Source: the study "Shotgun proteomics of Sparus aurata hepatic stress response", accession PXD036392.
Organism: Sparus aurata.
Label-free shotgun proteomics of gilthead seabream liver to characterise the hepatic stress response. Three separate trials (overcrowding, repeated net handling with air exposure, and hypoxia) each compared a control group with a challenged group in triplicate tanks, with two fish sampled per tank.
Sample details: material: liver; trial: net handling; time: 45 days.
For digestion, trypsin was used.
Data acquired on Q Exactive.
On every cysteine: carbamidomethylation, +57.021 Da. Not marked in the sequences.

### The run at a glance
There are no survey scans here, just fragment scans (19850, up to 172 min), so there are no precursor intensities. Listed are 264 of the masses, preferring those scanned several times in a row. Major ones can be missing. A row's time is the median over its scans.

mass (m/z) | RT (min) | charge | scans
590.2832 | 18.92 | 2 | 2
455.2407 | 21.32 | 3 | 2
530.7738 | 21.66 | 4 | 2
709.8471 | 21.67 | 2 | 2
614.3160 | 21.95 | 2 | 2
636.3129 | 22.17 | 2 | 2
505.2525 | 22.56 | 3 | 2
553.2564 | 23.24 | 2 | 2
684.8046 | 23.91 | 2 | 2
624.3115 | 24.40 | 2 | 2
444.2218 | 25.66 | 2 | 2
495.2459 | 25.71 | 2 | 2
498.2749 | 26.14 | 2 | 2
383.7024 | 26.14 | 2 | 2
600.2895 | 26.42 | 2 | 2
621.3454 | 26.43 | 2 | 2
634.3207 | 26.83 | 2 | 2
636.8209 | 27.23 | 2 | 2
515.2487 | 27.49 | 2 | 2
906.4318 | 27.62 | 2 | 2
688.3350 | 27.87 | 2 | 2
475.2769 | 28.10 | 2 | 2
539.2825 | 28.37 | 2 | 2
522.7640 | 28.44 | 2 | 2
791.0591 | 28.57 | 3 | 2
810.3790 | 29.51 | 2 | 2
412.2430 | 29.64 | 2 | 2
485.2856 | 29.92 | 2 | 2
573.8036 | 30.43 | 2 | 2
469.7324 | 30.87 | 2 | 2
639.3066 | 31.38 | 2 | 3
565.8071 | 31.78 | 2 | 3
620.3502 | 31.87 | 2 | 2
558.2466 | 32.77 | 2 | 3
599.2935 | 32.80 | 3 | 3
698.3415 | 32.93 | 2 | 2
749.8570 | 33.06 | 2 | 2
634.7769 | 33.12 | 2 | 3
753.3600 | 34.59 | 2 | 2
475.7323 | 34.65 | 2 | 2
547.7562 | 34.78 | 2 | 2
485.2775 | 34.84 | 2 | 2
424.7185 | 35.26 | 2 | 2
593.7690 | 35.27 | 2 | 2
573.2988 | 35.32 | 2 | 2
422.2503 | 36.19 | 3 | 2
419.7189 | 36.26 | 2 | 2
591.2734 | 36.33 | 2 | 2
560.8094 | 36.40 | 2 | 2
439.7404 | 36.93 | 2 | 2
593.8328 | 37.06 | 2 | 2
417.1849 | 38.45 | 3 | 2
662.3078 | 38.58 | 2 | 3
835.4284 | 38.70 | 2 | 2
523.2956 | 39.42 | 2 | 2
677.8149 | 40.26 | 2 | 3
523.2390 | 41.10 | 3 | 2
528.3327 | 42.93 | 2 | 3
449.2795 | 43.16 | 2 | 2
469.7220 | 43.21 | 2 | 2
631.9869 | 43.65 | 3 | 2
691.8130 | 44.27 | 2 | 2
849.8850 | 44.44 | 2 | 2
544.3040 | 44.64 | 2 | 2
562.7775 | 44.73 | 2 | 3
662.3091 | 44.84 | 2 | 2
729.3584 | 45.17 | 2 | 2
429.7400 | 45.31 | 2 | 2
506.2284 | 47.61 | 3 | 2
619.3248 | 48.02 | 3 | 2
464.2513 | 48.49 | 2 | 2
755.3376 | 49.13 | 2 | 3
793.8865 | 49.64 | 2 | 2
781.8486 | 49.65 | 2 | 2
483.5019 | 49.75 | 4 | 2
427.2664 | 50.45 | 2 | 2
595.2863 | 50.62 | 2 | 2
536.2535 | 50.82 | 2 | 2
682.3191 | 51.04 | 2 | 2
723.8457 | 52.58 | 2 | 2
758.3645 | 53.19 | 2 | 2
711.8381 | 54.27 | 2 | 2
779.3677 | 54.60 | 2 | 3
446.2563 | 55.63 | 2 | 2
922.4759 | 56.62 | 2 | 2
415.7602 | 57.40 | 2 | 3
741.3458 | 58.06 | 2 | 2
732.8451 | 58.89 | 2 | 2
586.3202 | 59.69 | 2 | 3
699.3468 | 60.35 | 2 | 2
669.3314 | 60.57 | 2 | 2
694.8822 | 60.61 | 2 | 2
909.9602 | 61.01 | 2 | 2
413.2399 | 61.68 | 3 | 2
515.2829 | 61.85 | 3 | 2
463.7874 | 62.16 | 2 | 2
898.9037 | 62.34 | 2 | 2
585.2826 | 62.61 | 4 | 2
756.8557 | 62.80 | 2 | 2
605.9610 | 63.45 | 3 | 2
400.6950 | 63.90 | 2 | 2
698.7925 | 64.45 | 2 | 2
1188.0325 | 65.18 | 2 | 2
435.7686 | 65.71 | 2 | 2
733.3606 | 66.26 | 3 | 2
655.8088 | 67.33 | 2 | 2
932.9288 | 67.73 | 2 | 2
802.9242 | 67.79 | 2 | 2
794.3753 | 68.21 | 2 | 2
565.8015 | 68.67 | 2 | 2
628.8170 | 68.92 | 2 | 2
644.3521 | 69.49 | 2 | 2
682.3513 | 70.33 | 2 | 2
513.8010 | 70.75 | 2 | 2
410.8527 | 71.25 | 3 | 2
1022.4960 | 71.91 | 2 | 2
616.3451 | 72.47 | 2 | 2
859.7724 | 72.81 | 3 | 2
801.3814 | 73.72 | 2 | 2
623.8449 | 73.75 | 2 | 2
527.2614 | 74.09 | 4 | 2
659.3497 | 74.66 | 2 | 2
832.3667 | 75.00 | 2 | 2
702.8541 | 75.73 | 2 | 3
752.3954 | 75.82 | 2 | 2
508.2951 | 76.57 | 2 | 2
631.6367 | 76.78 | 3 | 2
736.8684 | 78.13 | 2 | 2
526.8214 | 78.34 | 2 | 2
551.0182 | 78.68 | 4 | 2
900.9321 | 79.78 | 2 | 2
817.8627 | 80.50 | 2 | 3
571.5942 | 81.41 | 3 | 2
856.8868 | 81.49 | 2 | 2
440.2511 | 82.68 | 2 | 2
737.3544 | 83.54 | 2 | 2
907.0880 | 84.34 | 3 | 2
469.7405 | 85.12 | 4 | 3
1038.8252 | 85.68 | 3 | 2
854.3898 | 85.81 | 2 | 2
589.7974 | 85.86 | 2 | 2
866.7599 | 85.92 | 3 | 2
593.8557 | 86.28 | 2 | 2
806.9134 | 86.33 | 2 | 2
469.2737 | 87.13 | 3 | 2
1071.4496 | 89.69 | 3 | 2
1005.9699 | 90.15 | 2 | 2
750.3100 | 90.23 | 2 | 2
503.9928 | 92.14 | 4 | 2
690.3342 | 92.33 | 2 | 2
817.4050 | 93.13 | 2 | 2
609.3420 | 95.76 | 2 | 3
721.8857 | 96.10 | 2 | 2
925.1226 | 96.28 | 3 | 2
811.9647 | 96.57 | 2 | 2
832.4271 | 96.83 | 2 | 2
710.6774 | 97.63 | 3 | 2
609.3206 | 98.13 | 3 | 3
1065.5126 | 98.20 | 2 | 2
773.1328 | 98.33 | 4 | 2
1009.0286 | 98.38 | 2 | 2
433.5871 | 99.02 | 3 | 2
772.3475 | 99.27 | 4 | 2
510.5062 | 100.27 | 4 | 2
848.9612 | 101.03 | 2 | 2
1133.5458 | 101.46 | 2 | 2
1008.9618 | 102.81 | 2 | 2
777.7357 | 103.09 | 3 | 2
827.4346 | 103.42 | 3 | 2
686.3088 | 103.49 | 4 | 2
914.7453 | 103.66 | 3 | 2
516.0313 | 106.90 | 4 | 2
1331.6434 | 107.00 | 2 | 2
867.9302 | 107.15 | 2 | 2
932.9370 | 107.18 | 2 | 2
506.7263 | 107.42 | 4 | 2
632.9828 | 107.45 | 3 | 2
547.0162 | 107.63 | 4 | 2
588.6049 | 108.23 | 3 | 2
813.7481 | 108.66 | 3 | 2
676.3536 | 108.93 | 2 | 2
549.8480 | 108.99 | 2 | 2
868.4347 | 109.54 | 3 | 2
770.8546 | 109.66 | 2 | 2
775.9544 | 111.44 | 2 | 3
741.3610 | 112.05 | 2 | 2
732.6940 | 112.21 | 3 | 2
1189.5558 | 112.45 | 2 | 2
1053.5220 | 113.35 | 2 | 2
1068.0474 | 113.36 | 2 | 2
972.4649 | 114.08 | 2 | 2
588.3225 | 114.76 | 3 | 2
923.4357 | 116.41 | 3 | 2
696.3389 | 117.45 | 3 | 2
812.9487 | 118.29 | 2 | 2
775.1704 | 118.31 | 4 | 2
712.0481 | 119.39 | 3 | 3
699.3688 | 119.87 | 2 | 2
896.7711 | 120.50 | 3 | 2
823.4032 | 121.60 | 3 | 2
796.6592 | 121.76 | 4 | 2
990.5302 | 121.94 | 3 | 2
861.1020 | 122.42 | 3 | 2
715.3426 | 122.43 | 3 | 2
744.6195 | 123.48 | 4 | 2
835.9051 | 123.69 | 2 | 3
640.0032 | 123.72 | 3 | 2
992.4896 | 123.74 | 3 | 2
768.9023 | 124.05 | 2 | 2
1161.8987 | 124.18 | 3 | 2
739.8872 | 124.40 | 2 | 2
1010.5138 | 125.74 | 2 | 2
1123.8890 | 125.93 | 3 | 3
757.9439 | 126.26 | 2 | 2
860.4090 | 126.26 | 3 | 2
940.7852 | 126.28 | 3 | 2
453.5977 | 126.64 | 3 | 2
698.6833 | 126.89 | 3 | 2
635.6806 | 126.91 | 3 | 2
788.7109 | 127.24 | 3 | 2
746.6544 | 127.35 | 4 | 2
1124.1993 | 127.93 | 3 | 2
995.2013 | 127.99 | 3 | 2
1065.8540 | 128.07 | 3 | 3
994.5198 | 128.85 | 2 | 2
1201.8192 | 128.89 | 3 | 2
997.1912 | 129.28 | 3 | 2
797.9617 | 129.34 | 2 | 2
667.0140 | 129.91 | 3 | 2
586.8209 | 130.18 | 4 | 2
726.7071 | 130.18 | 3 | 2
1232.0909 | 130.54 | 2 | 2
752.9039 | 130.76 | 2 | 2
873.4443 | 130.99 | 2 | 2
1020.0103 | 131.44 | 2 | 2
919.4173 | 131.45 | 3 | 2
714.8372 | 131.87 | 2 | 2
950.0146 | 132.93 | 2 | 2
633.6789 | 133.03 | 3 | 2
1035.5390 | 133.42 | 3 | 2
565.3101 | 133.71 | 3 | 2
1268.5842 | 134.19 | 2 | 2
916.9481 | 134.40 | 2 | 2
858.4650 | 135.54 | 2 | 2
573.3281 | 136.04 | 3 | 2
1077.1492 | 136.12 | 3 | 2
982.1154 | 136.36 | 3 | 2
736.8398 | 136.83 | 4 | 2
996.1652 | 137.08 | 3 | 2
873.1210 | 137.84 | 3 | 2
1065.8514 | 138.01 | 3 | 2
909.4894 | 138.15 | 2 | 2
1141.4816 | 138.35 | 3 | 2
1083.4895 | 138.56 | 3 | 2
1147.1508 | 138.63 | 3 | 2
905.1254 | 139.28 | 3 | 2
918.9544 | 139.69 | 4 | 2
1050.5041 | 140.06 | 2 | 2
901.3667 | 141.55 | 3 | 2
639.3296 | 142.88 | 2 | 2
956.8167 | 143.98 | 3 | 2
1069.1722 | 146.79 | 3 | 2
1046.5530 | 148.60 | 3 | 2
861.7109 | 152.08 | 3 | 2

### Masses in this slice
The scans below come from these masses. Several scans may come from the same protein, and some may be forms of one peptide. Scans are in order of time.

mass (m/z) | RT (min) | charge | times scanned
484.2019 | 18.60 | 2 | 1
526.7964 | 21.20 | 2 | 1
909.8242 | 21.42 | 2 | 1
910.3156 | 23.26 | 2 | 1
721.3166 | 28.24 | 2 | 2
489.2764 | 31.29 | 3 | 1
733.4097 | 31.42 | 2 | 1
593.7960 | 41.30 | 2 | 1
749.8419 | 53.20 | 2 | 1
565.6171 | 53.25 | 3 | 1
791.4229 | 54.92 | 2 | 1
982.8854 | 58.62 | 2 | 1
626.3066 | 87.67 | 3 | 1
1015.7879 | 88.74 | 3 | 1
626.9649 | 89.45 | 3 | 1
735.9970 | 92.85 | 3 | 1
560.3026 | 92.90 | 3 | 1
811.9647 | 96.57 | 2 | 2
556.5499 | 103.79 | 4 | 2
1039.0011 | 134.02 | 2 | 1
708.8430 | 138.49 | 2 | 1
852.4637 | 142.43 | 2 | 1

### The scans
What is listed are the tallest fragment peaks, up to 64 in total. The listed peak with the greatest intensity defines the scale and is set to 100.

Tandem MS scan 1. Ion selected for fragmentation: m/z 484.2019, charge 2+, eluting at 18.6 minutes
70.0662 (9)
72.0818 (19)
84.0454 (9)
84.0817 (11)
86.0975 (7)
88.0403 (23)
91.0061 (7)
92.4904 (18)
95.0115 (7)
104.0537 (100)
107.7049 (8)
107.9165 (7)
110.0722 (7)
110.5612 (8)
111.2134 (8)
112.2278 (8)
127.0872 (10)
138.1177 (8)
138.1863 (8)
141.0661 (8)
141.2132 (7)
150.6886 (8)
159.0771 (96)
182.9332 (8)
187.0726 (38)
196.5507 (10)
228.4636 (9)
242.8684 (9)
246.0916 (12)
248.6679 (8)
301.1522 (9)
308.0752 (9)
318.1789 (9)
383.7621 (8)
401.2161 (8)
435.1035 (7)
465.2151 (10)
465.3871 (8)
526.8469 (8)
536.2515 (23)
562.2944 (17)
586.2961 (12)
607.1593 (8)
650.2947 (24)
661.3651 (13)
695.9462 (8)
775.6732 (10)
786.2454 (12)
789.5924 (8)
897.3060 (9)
Assignments: 318.1789 -> y3 +NGK; 465.2151 -> y4 +M(ox); 536.2515 -> y5 +A; 650.2947 -> y6 +N; 187.0726 -> b2 +DA; 301.1522 -> y3-NH3; 401.2161 -> y4-CH4SO; 586.2961 -> y6-CH4SO; 88.0403 -> a1; 159.0771 -> a2; 246.0916 -> int. MN; 84.0817 -> immonium K-NH3; 104.0537 -> immonium M
Shortlist:
* DAMNAM(ox)NGK: 99%
Protein: Cold inducible RNA binding protein a (cirbpa, A0A671WTP3)

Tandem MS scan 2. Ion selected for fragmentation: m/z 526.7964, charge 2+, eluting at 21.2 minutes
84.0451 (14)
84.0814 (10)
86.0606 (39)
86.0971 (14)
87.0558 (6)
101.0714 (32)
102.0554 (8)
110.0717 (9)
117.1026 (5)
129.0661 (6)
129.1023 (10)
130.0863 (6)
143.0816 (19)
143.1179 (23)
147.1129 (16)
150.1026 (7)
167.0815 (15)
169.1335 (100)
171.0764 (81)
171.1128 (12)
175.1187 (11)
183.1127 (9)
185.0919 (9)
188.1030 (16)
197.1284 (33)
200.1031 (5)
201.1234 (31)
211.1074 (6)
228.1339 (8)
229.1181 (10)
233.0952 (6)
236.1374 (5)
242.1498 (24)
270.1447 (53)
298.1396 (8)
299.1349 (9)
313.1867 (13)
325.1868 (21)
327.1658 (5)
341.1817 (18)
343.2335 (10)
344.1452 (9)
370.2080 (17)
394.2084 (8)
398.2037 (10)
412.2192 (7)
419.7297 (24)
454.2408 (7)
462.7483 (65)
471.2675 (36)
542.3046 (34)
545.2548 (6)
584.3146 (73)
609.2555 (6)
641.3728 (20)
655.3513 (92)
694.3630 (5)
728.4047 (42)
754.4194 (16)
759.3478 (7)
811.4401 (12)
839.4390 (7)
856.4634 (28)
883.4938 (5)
Assignments: 175.1187 -> y1 +R; 471.2675 -> y4 +PQA; 542.3046 -> y5 +A; 641.3728 -> y6 +V; 728.4047 -> y7 +S; 856.4634 -> y8 +Q; 197.1284 -> b2 +PV; 325.1868 -> b3 +Q; 412.2192 -> b4 +S; 454.2408 -> y4-NH3; 839.4390 -> y8-NH3; 419.7297 -> y8-H2O²⁺; 394.2084 -> b4-H2O; 169.1335 -> a2; 84.0451 -> immonium Q-NH3; 101.0714 -> immonium Q
Shortlist:
* PVQSVAPQAR: 99%
Protein: Drebrin (dbn1, A0A671VC60)

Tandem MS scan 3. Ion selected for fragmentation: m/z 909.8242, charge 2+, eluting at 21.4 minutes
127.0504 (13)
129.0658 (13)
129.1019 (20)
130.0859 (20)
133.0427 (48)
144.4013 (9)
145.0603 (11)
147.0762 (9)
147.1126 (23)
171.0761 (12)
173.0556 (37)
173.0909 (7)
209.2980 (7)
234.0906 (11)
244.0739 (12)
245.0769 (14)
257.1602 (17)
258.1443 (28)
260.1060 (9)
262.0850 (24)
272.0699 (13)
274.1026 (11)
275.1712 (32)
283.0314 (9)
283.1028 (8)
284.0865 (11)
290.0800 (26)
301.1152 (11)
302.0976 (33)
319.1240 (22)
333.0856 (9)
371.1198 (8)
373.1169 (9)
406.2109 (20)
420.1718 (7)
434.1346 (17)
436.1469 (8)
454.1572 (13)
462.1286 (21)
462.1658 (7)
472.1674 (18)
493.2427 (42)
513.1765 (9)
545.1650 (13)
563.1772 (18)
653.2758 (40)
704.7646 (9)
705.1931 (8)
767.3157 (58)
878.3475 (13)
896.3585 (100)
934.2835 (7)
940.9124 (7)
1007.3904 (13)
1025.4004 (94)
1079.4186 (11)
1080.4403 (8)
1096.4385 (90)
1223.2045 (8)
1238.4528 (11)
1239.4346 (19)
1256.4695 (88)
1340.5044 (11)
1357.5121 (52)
Assignments: 147.1126 -> y1 +K; 275.1712 -> y2 +Q; 406.2109 -> y3 +M; 493.2427 -> y4 +S; 653.2758 -> y5 +C; 767.3157 -> y6 +N; 896.3585 -> y7 +E; 1025.4004 -> y8 +E; 1096.4385 -> y9 +A; 1256.4695 -> y10 +C; 1357.5121 -> y11 +T; 173.0556 -> b2 +GD; 302.0976 -> b3 +E; 462.1286 -> b4 +C; 563.1772 -> b5 +T; 129.1019 -> y1-H2O; 130.0859 -> y1-NH3; 257.1602 -> y2-H2O; 258.1443 -> y2-NH3; 878.3475 -> y7-H2O; 1007.3904 -> y8-H2O; 1079.4186 -> y9-NH3; 1238.4528 -> y10-H2O; 1239.4346 -> y10-NH3; 284.0865 -> b3-H2O; 545.1650 -> b5-H2O; 705.1931 -> b6-H2O; 145.0603 -> a2; 274.1026 -> a3; 434.1346 -> a4; 234.0906 -> int. CT-CO; 244.0739 -> int. CT-H2O; 245.0769 -> int. DE; 260.1060 -> int. MQ; 262.0850 -> int. CT; 272.0699 -> int. EC-H2O; 290.0800 -> int. EC; 462.1658 -> int. TCAE; 133.0427 -> immonium C(cam)
Shortlist:
* GDECTCAEENCSMQK: 99%
Protein: Complement C3-like (LOC115582874, A0A671YQN5)

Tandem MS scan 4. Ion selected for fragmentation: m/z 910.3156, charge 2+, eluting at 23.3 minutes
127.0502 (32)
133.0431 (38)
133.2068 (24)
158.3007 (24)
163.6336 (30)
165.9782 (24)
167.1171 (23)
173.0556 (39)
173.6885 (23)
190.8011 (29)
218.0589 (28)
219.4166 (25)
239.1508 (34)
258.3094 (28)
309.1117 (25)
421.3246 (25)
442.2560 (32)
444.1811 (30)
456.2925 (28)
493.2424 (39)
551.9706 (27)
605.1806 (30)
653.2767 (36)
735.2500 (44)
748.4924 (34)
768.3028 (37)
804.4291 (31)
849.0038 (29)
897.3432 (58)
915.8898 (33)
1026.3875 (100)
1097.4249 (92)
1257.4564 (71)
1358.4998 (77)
Assignments: 493.2424 -> y4; 653.2767 -> y5 +C; 768.3028 -> y6 +D; 897.3432 -> y7 +E; 1026.3875 -> y8 +E; 1097.4249 -> y9 +A; 1257.4564 -> y10 +C; 1358.4998 -> y11 +T; 173.0556 -> b2 +GD; 133.0431 -> immonium C(cam)
Shortlist:
* GDECTCAEEDCSMQK: 99%
Protein: Complement C3-like (LOC115582857, A0A671YR33)

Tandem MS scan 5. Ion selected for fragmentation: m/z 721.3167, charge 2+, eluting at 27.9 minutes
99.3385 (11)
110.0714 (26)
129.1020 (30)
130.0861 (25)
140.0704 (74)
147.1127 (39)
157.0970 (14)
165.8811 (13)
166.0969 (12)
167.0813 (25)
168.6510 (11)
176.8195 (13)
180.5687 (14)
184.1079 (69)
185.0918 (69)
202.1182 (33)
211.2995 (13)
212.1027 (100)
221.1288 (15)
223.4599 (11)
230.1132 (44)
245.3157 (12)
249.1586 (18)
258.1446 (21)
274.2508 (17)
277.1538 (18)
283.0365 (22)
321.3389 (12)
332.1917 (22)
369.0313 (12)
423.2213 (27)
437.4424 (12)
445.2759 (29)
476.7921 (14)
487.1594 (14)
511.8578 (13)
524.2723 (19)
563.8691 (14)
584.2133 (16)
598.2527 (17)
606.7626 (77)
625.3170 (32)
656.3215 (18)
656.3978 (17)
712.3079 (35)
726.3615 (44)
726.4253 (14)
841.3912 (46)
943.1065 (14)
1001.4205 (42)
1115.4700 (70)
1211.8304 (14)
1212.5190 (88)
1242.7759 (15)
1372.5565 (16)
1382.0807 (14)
Assignments: 147.1127 -> y1 +K; 423.2213 -> y3 +FE; 524.2723 -> y4 +T; 625.3170 -> y5 +T; 726.3615 -> y6 +T; 841.3912 -> y7 +D; 1001.4205 -> y8 +C; 1115.4700 -> y9 +N; 1212.5190 -> y10 +P; 606.7626 -> y10²⁺; 230.1132 -> b2 +QT; 129.1020 -> y1-H2O; 130.0861 -> y1-NH3; 258.1446 -> y2-H2O; 598.2527 -> y10-NH3²⁺; 212.1027 -> b2-H2O; 584.2133 -> b5-NH3; 202.1182 -> a2; 712.3079 -> precursor-H2O²⁺; 487.1594 -> int. PNCD
Shortlist:
* QTPNCDTTTFEK: 99%
Protein: Complement C3-like (LOC115582874, A0A671YQN5)

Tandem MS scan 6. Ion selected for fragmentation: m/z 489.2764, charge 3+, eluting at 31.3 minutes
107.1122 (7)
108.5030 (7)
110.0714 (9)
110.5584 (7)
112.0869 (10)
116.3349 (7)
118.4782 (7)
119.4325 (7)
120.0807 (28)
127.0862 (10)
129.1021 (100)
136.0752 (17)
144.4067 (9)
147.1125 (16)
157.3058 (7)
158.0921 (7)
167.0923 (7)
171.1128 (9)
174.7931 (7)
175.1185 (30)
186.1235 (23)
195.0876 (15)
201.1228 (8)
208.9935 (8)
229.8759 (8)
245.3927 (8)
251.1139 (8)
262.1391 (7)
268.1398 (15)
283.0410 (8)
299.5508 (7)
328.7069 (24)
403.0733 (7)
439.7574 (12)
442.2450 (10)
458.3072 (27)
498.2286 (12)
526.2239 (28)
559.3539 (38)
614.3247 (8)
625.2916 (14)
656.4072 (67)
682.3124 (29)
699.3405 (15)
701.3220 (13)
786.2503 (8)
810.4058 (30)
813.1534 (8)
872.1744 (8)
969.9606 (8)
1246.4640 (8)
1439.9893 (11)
Assignments: 175.1185 -> y1 +R; 458.3072 -> y4 +AVI; 559.3539 -> y5 +T; 656.4072 -> y6 +P; 328.7069 -> y6²⁺; 268.1398 -> b2 +(pyro)-QR; 526.2239 -> b4 +EE; 625.2916 -> b5 +V; 682.3124 -> b6 +G; 810.4058 -> b7 +K; 158.0921 -> y1-NH3; 251.1139 -> b2-NH3; 498.2286 -> a4; 112.0869 -> immonium R-NH3
Shortlist:
* (pyro)-QREEVGKPTAVIR: 99%
Protein: Dihydropyrimidinase (DPYS, A0A671VFD2)

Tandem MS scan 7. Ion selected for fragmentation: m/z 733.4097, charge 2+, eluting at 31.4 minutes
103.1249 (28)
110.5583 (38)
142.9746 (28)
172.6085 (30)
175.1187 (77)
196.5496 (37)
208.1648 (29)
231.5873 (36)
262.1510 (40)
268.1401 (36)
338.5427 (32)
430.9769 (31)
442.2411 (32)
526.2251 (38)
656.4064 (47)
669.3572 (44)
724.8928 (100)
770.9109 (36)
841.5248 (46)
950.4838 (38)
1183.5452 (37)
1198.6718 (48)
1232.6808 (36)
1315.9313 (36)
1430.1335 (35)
The same neutral mass as scan 6, in a different charge state and at about the same time. Recurring here: that scan's b2, b4, y1 and y6.
Assignments: 175.1187 -> y1 +R; 656.4064 -> y6; 841.5248 -> y8 +GK; 1198.6718 -> y11 +EEV; 268.1401 -> b2 +(pyro)-QR; 526.2251 -> b4 +EE; 724.8928 -> precursor-NH3²⁺
Shortlist:
* (pyro)-QREEVGKPTAVIR: 90%
Protein: Dihydropyrimidinase (DPYS, A0A671VFD2)

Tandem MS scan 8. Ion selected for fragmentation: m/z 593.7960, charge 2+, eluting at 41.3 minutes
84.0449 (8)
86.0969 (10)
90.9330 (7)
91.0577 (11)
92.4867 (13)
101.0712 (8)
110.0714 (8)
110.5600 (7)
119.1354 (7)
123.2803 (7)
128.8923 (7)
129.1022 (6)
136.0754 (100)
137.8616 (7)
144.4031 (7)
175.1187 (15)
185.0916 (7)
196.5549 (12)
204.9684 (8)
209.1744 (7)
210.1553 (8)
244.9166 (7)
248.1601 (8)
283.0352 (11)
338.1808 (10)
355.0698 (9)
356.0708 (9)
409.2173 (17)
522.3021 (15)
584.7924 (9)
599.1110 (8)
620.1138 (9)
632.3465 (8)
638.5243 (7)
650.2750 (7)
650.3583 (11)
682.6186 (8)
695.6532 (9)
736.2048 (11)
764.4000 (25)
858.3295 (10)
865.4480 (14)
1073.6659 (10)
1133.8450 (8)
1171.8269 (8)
Assignments: 175.1187 -> y1 +R; 338.1808 -> y2 +Y; 409.2173 -> y3 +A; 522.3021 -> y4 +L; 650.3583 -> y5 +Q; 764.4000 -> y6 +N; 865.4480 -> y7 +T; 584.7924 -> precursor-H2O²⁺; 84.0449 -> immonium Q-NH3; 86.0969 -> immonium L/I; 101.0712 -> immonium Q; 136.0754 -> immonium Y
Shortlist:
* TGYTNQLAYR: 99%
Protein: a variant or close relative of Complement C3-like (LOC115582874, A0A671YQN5)

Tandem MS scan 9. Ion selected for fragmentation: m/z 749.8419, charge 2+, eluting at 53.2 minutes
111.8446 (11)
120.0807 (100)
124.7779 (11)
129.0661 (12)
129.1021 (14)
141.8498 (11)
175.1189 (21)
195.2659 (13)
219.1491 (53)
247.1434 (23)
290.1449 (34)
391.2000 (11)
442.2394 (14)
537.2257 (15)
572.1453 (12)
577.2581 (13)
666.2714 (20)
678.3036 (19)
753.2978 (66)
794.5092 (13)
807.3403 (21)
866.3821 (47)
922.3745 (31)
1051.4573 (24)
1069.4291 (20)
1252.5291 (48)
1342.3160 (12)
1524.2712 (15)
Assignments: 175.1189 -> y1 +R; 537.2257 -> y4 +CMA; 666.2714 -> y5 +E; 753.2978 -> y6 +S; 866.3821 -> y7 +I; 1051.4573 -> y9 +GQ; 1252.5291 -> y12 +GGS; 247.1434 -> b2 +FV; 219.1491 -> a2; 120.0807 -> immonium F
Shortlist:
* FVGGSGQISECMAR: 99%
Protein: Amine oxidase (mao, A0A671TPY8)
Probable co-eluting peptide: LGEEFDETTADDR (2+, m/z 749.32): 290.1449 -> y2; 577.2581 -> y5; 678.3036 -> y6; 807.3403 -> y7; 922.3745 -> y8

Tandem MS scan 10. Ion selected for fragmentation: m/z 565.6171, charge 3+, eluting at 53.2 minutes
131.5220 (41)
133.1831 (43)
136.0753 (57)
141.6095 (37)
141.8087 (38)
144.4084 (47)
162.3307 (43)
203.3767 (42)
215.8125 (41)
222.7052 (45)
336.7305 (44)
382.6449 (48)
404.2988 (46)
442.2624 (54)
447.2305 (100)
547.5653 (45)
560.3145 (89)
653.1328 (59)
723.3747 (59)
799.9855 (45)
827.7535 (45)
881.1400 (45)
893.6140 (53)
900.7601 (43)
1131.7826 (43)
Assignments: 447.2305 -> y4; 560.3145 -> y5 +L; 723.3747 -> y6 +Y; 136.0753 -> immonium Y
Shortlist:
* LVSEAGSQAEYLGTNR: 60%
Protein: Cytochrome c oxidase subunit 7A2-like, mitochondrial (LOC115596200, A0A671XYV0), if the peptide is right

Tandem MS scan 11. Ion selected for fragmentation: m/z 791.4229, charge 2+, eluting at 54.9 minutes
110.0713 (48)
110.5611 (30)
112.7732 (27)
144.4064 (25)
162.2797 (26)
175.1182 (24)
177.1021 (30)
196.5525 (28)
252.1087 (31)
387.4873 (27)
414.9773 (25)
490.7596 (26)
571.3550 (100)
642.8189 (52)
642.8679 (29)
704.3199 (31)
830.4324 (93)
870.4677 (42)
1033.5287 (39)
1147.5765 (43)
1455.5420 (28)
Assignments: 175.1182 -> y1 +R; 571.3550 -> y5; 870.4677 -> y8 +SPD; 1033.5287 -> y9 +Y; 1147.5765 -> y10 +N; 642.8189 -> y11²⁺ +H; 252.1087 -> int. HN; 110.0713 -> immonium H
Shortlist:
* AILHNYSPDPVTVR: 90%
Protein: a variant or close relative of Complement C3-like (LOC115582874, A0A671YQN5)

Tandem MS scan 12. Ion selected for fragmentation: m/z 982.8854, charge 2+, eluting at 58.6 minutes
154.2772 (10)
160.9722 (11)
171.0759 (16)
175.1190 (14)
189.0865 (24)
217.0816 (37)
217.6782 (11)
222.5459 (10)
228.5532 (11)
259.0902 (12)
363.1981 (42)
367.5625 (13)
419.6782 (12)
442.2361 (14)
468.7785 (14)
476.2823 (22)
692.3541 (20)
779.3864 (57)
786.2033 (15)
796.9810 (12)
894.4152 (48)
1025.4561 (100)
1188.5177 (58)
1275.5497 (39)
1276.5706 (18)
Assignments: 175.1190 -> y1 +R; 363.1981 -> y3 +TS; 476.2823 -> y4 +I; 692.3541 -> y6 +SE; 779.3864 -> y7 +S; 894.4152 -> y8 +D; 1025.4561 -> y9 +M; 1188.5177 -> y10 +Y; 1275.5497 -> y11 +S; 217.0816 -> b2 +SE; 189.0865 -> a2; 259.0902 -> int. EE
Shortlist:
* SEEDDNSYMDSSEITSR: 99%
Protein: Complement C3-like (LOC115582874, A0A671YQN5)

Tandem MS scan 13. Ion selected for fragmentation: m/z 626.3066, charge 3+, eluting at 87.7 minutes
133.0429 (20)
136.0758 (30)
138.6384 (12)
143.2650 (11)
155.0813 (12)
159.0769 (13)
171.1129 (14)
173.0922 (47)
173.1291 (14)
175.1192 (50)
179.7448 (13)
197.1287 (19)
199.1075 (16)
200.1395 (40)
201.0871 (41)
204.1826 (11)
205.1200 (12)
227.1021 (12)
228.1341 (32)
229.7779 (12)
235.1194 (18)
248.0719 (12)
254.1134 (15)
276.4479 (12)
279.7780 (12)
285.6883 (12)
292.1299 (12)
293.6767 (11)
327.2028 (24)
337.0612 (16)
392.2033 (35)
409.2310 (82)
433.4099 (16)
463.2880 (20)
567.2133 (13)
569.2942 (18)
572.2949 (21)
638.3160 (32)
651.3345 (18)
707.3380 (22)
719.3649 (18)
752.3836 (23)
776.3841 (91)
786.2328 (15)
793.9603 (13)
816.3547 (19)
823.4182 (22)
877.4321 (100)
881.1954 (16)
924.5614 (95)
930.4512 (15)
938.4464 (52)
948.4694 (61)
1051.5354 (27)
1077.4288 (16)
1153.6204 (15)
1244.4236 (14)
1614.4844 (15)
Assignments: 175.1192 -> y1 +R; 409.2310 -> y3 +PH; 205.1200 -> y3²⁺; 572.2949 -> y4 +Y; 719.3649 -> y5 +F; 776.3841 -> y6 +G; 877.4321 -> y7 +T; 948.4694 -> y8 +A; 199.1075 -> b2 +TP; 569.2942 -> b6; 816.3547 -> b8 +SC; 392.2033 -> y3-NH3; 930.4512 -> y8-H2O; 638.3160 -> b7-H2O; 171.1129 -> a2; 155.0813 -> int. AT-H2O; 159.0769 -> int. TG; 173.0922 -> int. AT; 197.1287 -> int. PV; 235.1194 -> int. PH; 248.0719 -> int. SC; 133.0429 -> immonium C(cam); 136.0758 -> immonium Y
Shortlist:
* TPSSPVSCLATGFYPHR: 99%
Protein: MHC class I alpha antigen (Spau-UAA, Q38LF7)

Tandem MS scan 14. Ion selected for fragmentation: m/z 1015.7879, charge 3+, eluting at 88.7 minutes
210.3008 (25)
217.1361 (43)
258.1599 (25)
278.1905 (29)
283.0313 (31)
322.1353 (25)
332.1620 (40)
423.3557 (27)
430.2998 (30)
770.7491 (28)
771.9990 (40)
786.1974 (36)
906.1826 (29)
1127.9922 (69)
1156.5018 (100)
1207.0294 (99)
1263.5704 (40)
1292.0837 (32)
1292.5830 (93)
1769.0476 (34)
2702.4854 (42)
Assignments: 1127.9922 -> y19²⁺; 1156.5018 -> y20²⁺ +G; 1207.0294 -> y21²⁺ +T; 1263.5704 -> y22²⁺ +I; 1292.0837 -> y23²⁺ +G; 332.1620 -> b3 +MLS; 217.1361 -> a2; 1292.5830 -> y23²⁺ M+1
Shortlist:
* MLSMGITGPEGHEMCRPEEVEAEATQR: 60%
Protein: Dihydropyrimidinase (DPYS, A0A671VFD2), if the peptide is right

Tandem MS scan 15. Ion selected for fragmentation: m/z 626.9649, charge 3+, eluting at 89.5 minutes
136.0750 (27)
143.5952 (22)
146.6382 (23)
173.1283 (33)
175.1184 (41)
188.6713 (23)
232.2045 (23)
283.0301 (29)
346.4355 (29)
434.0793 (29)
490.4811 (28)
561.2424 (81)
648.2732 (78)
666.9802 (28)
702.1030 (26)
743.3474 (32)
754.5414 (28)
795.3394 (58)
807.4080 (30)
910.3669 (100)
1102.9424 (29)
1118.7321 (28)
Assignments: 175.1184 -> y1 +R; 561.2424 -> y4 +PCE; 648.2732 -> y5 +S; 795.3394 -> y6 +F; 910.3669 -> y7 +D; 743.3474 -> b7
Shortlist:
* FSHQGVSLIDFSPCER: 90%
Protein: Eukaryotic translation initiation factor 3 subunit B (EIF3B, A0A671UYD8)

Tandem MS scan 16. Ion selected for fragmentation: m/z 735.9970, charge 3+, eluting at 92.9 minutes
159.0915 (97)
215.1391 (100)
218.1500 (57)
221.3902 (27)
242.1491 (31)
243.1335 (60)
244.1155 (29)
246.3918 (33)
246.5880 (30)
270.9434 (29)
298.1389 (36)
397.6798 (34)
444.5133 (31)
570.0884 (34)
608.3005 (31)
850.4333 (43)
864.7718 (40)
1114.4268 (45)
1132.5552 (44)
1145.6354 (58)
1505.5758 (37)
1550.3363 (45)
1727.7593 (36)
Assignments: 218.1500 -> y2 +AK; 608.3005 -> y5 +DFQ; 850.4333 -> y7 +LE; 243.1335 -> b2 +IE; 215.1391 -> a2; 159.0915 -> immonium W
Shortlist:
* IEWMESHQDAELEDFQAK: 60%
Protein: Endoplasmic reticulum chaperone BIP (HSPA5, A0A671V0X6), if the peptide is right

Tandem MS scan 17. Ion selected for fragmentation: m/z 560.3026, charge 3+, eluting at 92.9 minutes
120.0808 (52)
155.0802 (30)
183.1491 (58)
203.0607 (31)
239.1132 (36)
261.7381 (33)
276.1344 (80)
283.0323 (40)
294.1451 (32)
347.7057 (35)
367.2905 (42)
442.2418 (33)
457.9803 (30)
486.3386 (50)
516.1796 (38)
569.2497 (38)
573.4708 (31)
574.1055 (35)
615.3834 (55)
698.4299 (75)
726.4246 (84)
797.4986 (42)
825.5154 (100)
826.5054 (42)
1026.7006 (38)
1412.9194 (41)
Assignments: 486.3386 -> y4; 615.3834 -> y5 +E; 825.5154 -> y7 +PL; 239.1132 -> b2 +TH; 569.2497 -> b5 +GIC
Shortlist:
* THGICVGEPLEVIVR: 90%
Protein: a variant or close relative of Complement C3-like (LOC115582874, A0A671YQN5)

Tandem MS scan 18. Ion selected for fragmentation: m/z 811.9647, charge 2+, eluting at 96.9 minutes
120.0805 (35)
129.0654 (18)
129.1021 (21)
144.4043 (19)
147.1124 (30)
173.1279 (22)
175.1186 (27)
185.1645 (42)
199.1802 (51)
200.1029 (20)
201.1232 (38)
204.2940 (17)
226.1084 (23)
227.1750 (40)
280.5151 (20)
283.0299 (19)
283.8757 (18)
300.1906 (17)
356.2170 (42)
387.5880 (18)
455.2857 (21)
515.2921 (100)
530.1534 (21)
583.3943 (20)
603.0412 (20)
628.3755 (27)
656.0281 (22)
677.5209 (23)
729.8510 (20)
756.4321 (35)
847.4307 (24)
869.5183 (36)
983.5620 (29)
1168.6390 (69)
Assignments: 175.1186 -> y1 +R; 515.2921 -> y5; 628.3755 -> y6 +I; 756.4321 -> y7 +Q; 869.5183 -> y8 +L; 983.5620 -> y9 +N; 1168.6390 -> y11 +GQ; 227.1750 -> b2 +II; 356.2170 -> b3 +E; 455.2857 -> b4 +V; 199.1802 -> a2
Shortlist:
* IIEVGQNLQIPSGVR: 99%
Protein: Dihydropyrimidinase (DPYS, A0A671VFD2)

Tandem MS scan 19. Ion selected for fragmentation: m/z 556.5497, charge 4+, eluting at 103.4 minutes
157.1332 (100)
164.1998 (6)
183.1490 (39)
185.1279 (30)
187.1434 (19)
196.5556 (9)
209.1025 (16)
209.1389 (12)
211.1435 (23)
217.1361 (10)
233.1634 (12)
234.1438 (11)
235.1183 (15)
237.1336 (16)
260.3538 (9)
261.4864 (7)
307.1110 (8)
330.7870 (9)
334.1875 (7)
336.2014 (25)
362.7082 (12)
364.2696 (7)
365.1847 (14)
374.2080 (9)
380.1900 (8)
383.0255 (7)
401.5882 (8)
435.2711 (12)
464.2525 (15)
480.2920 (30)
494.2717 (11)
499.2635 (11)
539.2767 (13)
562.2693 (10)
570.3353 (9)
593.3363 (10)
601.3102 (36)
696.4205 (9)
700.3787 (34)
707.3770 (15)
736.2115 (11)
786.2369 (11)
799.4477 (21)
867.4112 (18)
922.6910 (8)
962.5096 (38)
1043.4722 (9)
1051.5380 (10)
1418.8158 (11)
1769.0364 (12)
Assignments: 234.1438 -> y2 +SK; 365.1847 -> y3 +M; 464.2525 -> y4 +V; 601.3102 -> y5 +H; 700.3787 -> y6 +V; 799.4477 -> y7 +V; 962.5096 -> y8 +Y; 185.1279 -> b2 +AI; 1051.5380 -> b10; 157.1332 -> a2; 336.2014 -> int. VVH; 374.2080 -> int. PLY; 435.2711 -> int. VVHV; 499.2635 -> int. YVVH
Shortlist:
* AITIAHAVNCPLYVVHVMSK: 90%
Protein: Dihydropyrimidinase (DPYS, A0A671VFD2)

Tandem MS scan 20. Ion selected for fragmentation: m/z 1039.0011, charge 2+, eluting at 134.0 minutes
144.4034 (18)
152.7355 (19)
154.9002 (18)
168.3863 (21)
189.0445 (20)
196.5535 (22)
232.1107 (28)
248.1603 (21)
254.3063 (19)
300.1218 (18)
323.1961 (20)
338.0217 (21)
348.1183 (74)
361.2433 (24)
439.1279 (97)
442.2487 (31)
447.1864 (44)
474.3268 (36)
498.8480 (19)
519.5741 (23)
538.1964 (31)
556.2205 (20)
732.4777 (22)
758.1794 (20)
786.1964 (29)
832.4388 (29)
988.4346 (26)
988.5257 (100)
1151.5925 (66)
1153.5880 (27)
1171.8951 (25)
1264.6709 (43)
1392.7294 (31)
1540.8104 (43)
Assignments: 248.1603 -> y2 +TK; 361.2433 -> y3 +I; 474.3268 -> y4 +I; 832.4388 -> y7 +NED; 988.5257 -> y9 +GV; 1151.5925 -> y10 +Y; 1264.6709 -> y11 +L; 1392.7294 -> y12 +Q; 439.1279 -> b3 +YDC; 538.1964 -> b4 +V
Shortlist:
* YDCVFQLYGVNEDIITK: 99%
Protein: a variant or close relative of MHC class I alpha antigen (Spau-UAA, Q38LF7)

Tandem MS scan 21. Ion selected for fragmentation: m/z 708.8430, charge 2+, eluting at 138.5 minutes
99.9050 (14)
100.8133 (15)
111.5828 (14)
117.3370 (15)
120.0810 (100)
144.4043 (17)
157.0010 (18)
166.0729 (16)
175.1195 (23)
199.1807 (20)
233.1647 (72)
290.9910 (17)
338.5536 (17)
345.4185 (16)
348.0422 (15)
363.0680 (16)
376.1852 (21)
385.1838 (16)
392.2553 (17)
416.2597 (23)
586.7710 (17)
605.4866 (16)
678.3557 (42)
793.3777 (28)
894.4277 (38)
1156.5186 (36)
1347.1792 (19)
Assignments: 175.1195 -> y1 +R; 416.2597 -> y3 +IQ; 678.3557 -> y5 +FD; 793.3777 -> y6 +D; 894.4277 -> y7 +T; 1156.5186 -> y9 +DF; 376.1852 -> b3 +LFD; 233.1647 -> a2; 120.0810 -> immonium F
Shortlist:
* LFDFTDFDIQR: 99%
Protein: Epoxide hydrolase (EPHX1, A0A671TW86)

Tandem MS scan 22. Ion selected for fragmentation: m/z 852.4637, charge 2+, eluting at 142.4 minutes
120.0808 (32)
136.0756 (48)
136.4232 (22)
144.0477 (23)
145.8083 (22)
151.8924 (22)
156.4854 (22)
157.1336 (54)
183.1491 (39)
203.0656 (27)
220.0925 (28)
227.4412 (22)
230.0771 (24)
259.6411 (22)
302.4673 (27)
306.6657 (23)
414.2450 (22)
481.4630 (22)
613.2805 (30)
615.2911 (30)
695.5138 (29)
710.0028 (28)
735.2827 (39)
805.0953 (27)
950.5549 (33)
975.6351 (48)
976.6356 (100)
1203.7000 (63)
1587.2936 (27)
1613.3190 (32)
Assignments: 950.5549 -> y8; 1203.7000 -> y11 +PVG; 157.1336 -> a2; 136.0756 -> immonium Y
Shortlist:
* ALNDSPVGLATYILEK: 60%
Protein: Epoxide hydrolase (EPHX1, A0A671TW86), if the peptide is right

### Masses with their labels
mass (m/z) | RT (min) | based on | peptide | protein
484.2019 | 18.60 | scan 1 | DAMNAM(ox)NGK | cirbpa
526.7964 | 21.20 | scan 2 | PVQSVAPQAR | dbn1
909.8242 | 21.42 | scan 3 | GDECTCAEENCSMQK | Complement C3-like (A0A671YQN5)
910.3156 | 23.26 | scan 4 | GDECTCAEEDCSMQK | Complement C3-like (A0A671YR33)
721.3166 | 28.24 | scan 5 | QTPNCDTTTFEK | Complement C3-like (A0A671YQN5)
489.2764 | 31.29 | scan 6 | (pyro)-QREEVGKPTAVIR | DPYS
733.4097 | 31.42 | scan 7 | (pyro)-QREEVGKPTAVIR | DPYS
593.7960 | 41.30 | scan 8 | TGYTNQLAYR | a variant or close relative of Complement C3-like (A0A671YQN5)
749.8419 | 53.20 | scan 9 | FVGGSGQISECMAR | mao
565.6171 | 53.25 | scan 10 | LVSEAGSQAEYLGTNR (uncertain) | Cytochrome c oxidase subunit 7A2-like, mitochondrial (A0A671XYV0), if the peptide is right
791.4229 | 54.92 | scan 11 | AILHNYSPDPVTVR | a variant or close relative of Complement C3-like (A0A671YQN5)
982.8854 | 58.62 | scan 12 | SEEDDNSYMDSSEITSR | Complement C3-like (A0A671YQN5)
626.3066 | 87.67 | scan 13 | TPSSPVSCLATGFYPHR | Spau-UAA
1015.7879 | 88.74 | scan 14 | MLSMGITGPEGHEMCRPEEVEAEATQR (uncertain) | DPYS, if the peptide is right
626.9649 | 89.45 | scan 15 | FSHQGVSLIDFSPCER | EIF3B
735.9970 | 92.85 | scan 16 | IEWMESHQDAELEDFQAK (uncertain) | HSPA5, if the peptide is right
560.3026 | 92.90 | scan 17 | THGICVGEPLEVIVR | a variant or close relative of Complement C3-like (A0A671YQN5)
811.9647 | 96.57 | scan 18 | IIEVGQNLQIPSGVR | DPYS
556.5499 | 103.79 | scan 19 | AITIAHAVNCPLYVVHVMSK | DPYS
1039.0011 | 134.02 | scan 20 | YDCVFQLYGVNEDIITK | a variant or close relative of Spau-UAA
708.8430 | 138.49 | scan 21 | LFDFTDFDIQR | EPHX1
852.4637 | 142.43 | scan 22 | ALNDSPVGLATYILEK (uncertain) | EPHX1, if the peptide is right

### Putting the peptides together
- Scans 3, 5, 8, 11, 12 and 17: 6 peptides of Complement C3-like (LOC115582874, A0A671YQN5) or of its close relatives.
- Scans 6, 7, 18 and 19: 3 peptides of Dihydropyrimidinase (DPYS, A0A671VFD2). These scans cover residues 32-46, 229-248 and 474-486 of its 504 residues. Scan 14 may belong here too.
- Scans 13 and 20: 2 peptides of MHC class I alpha antigen (Spau-UAA, Q38LF7) or of its close relatives.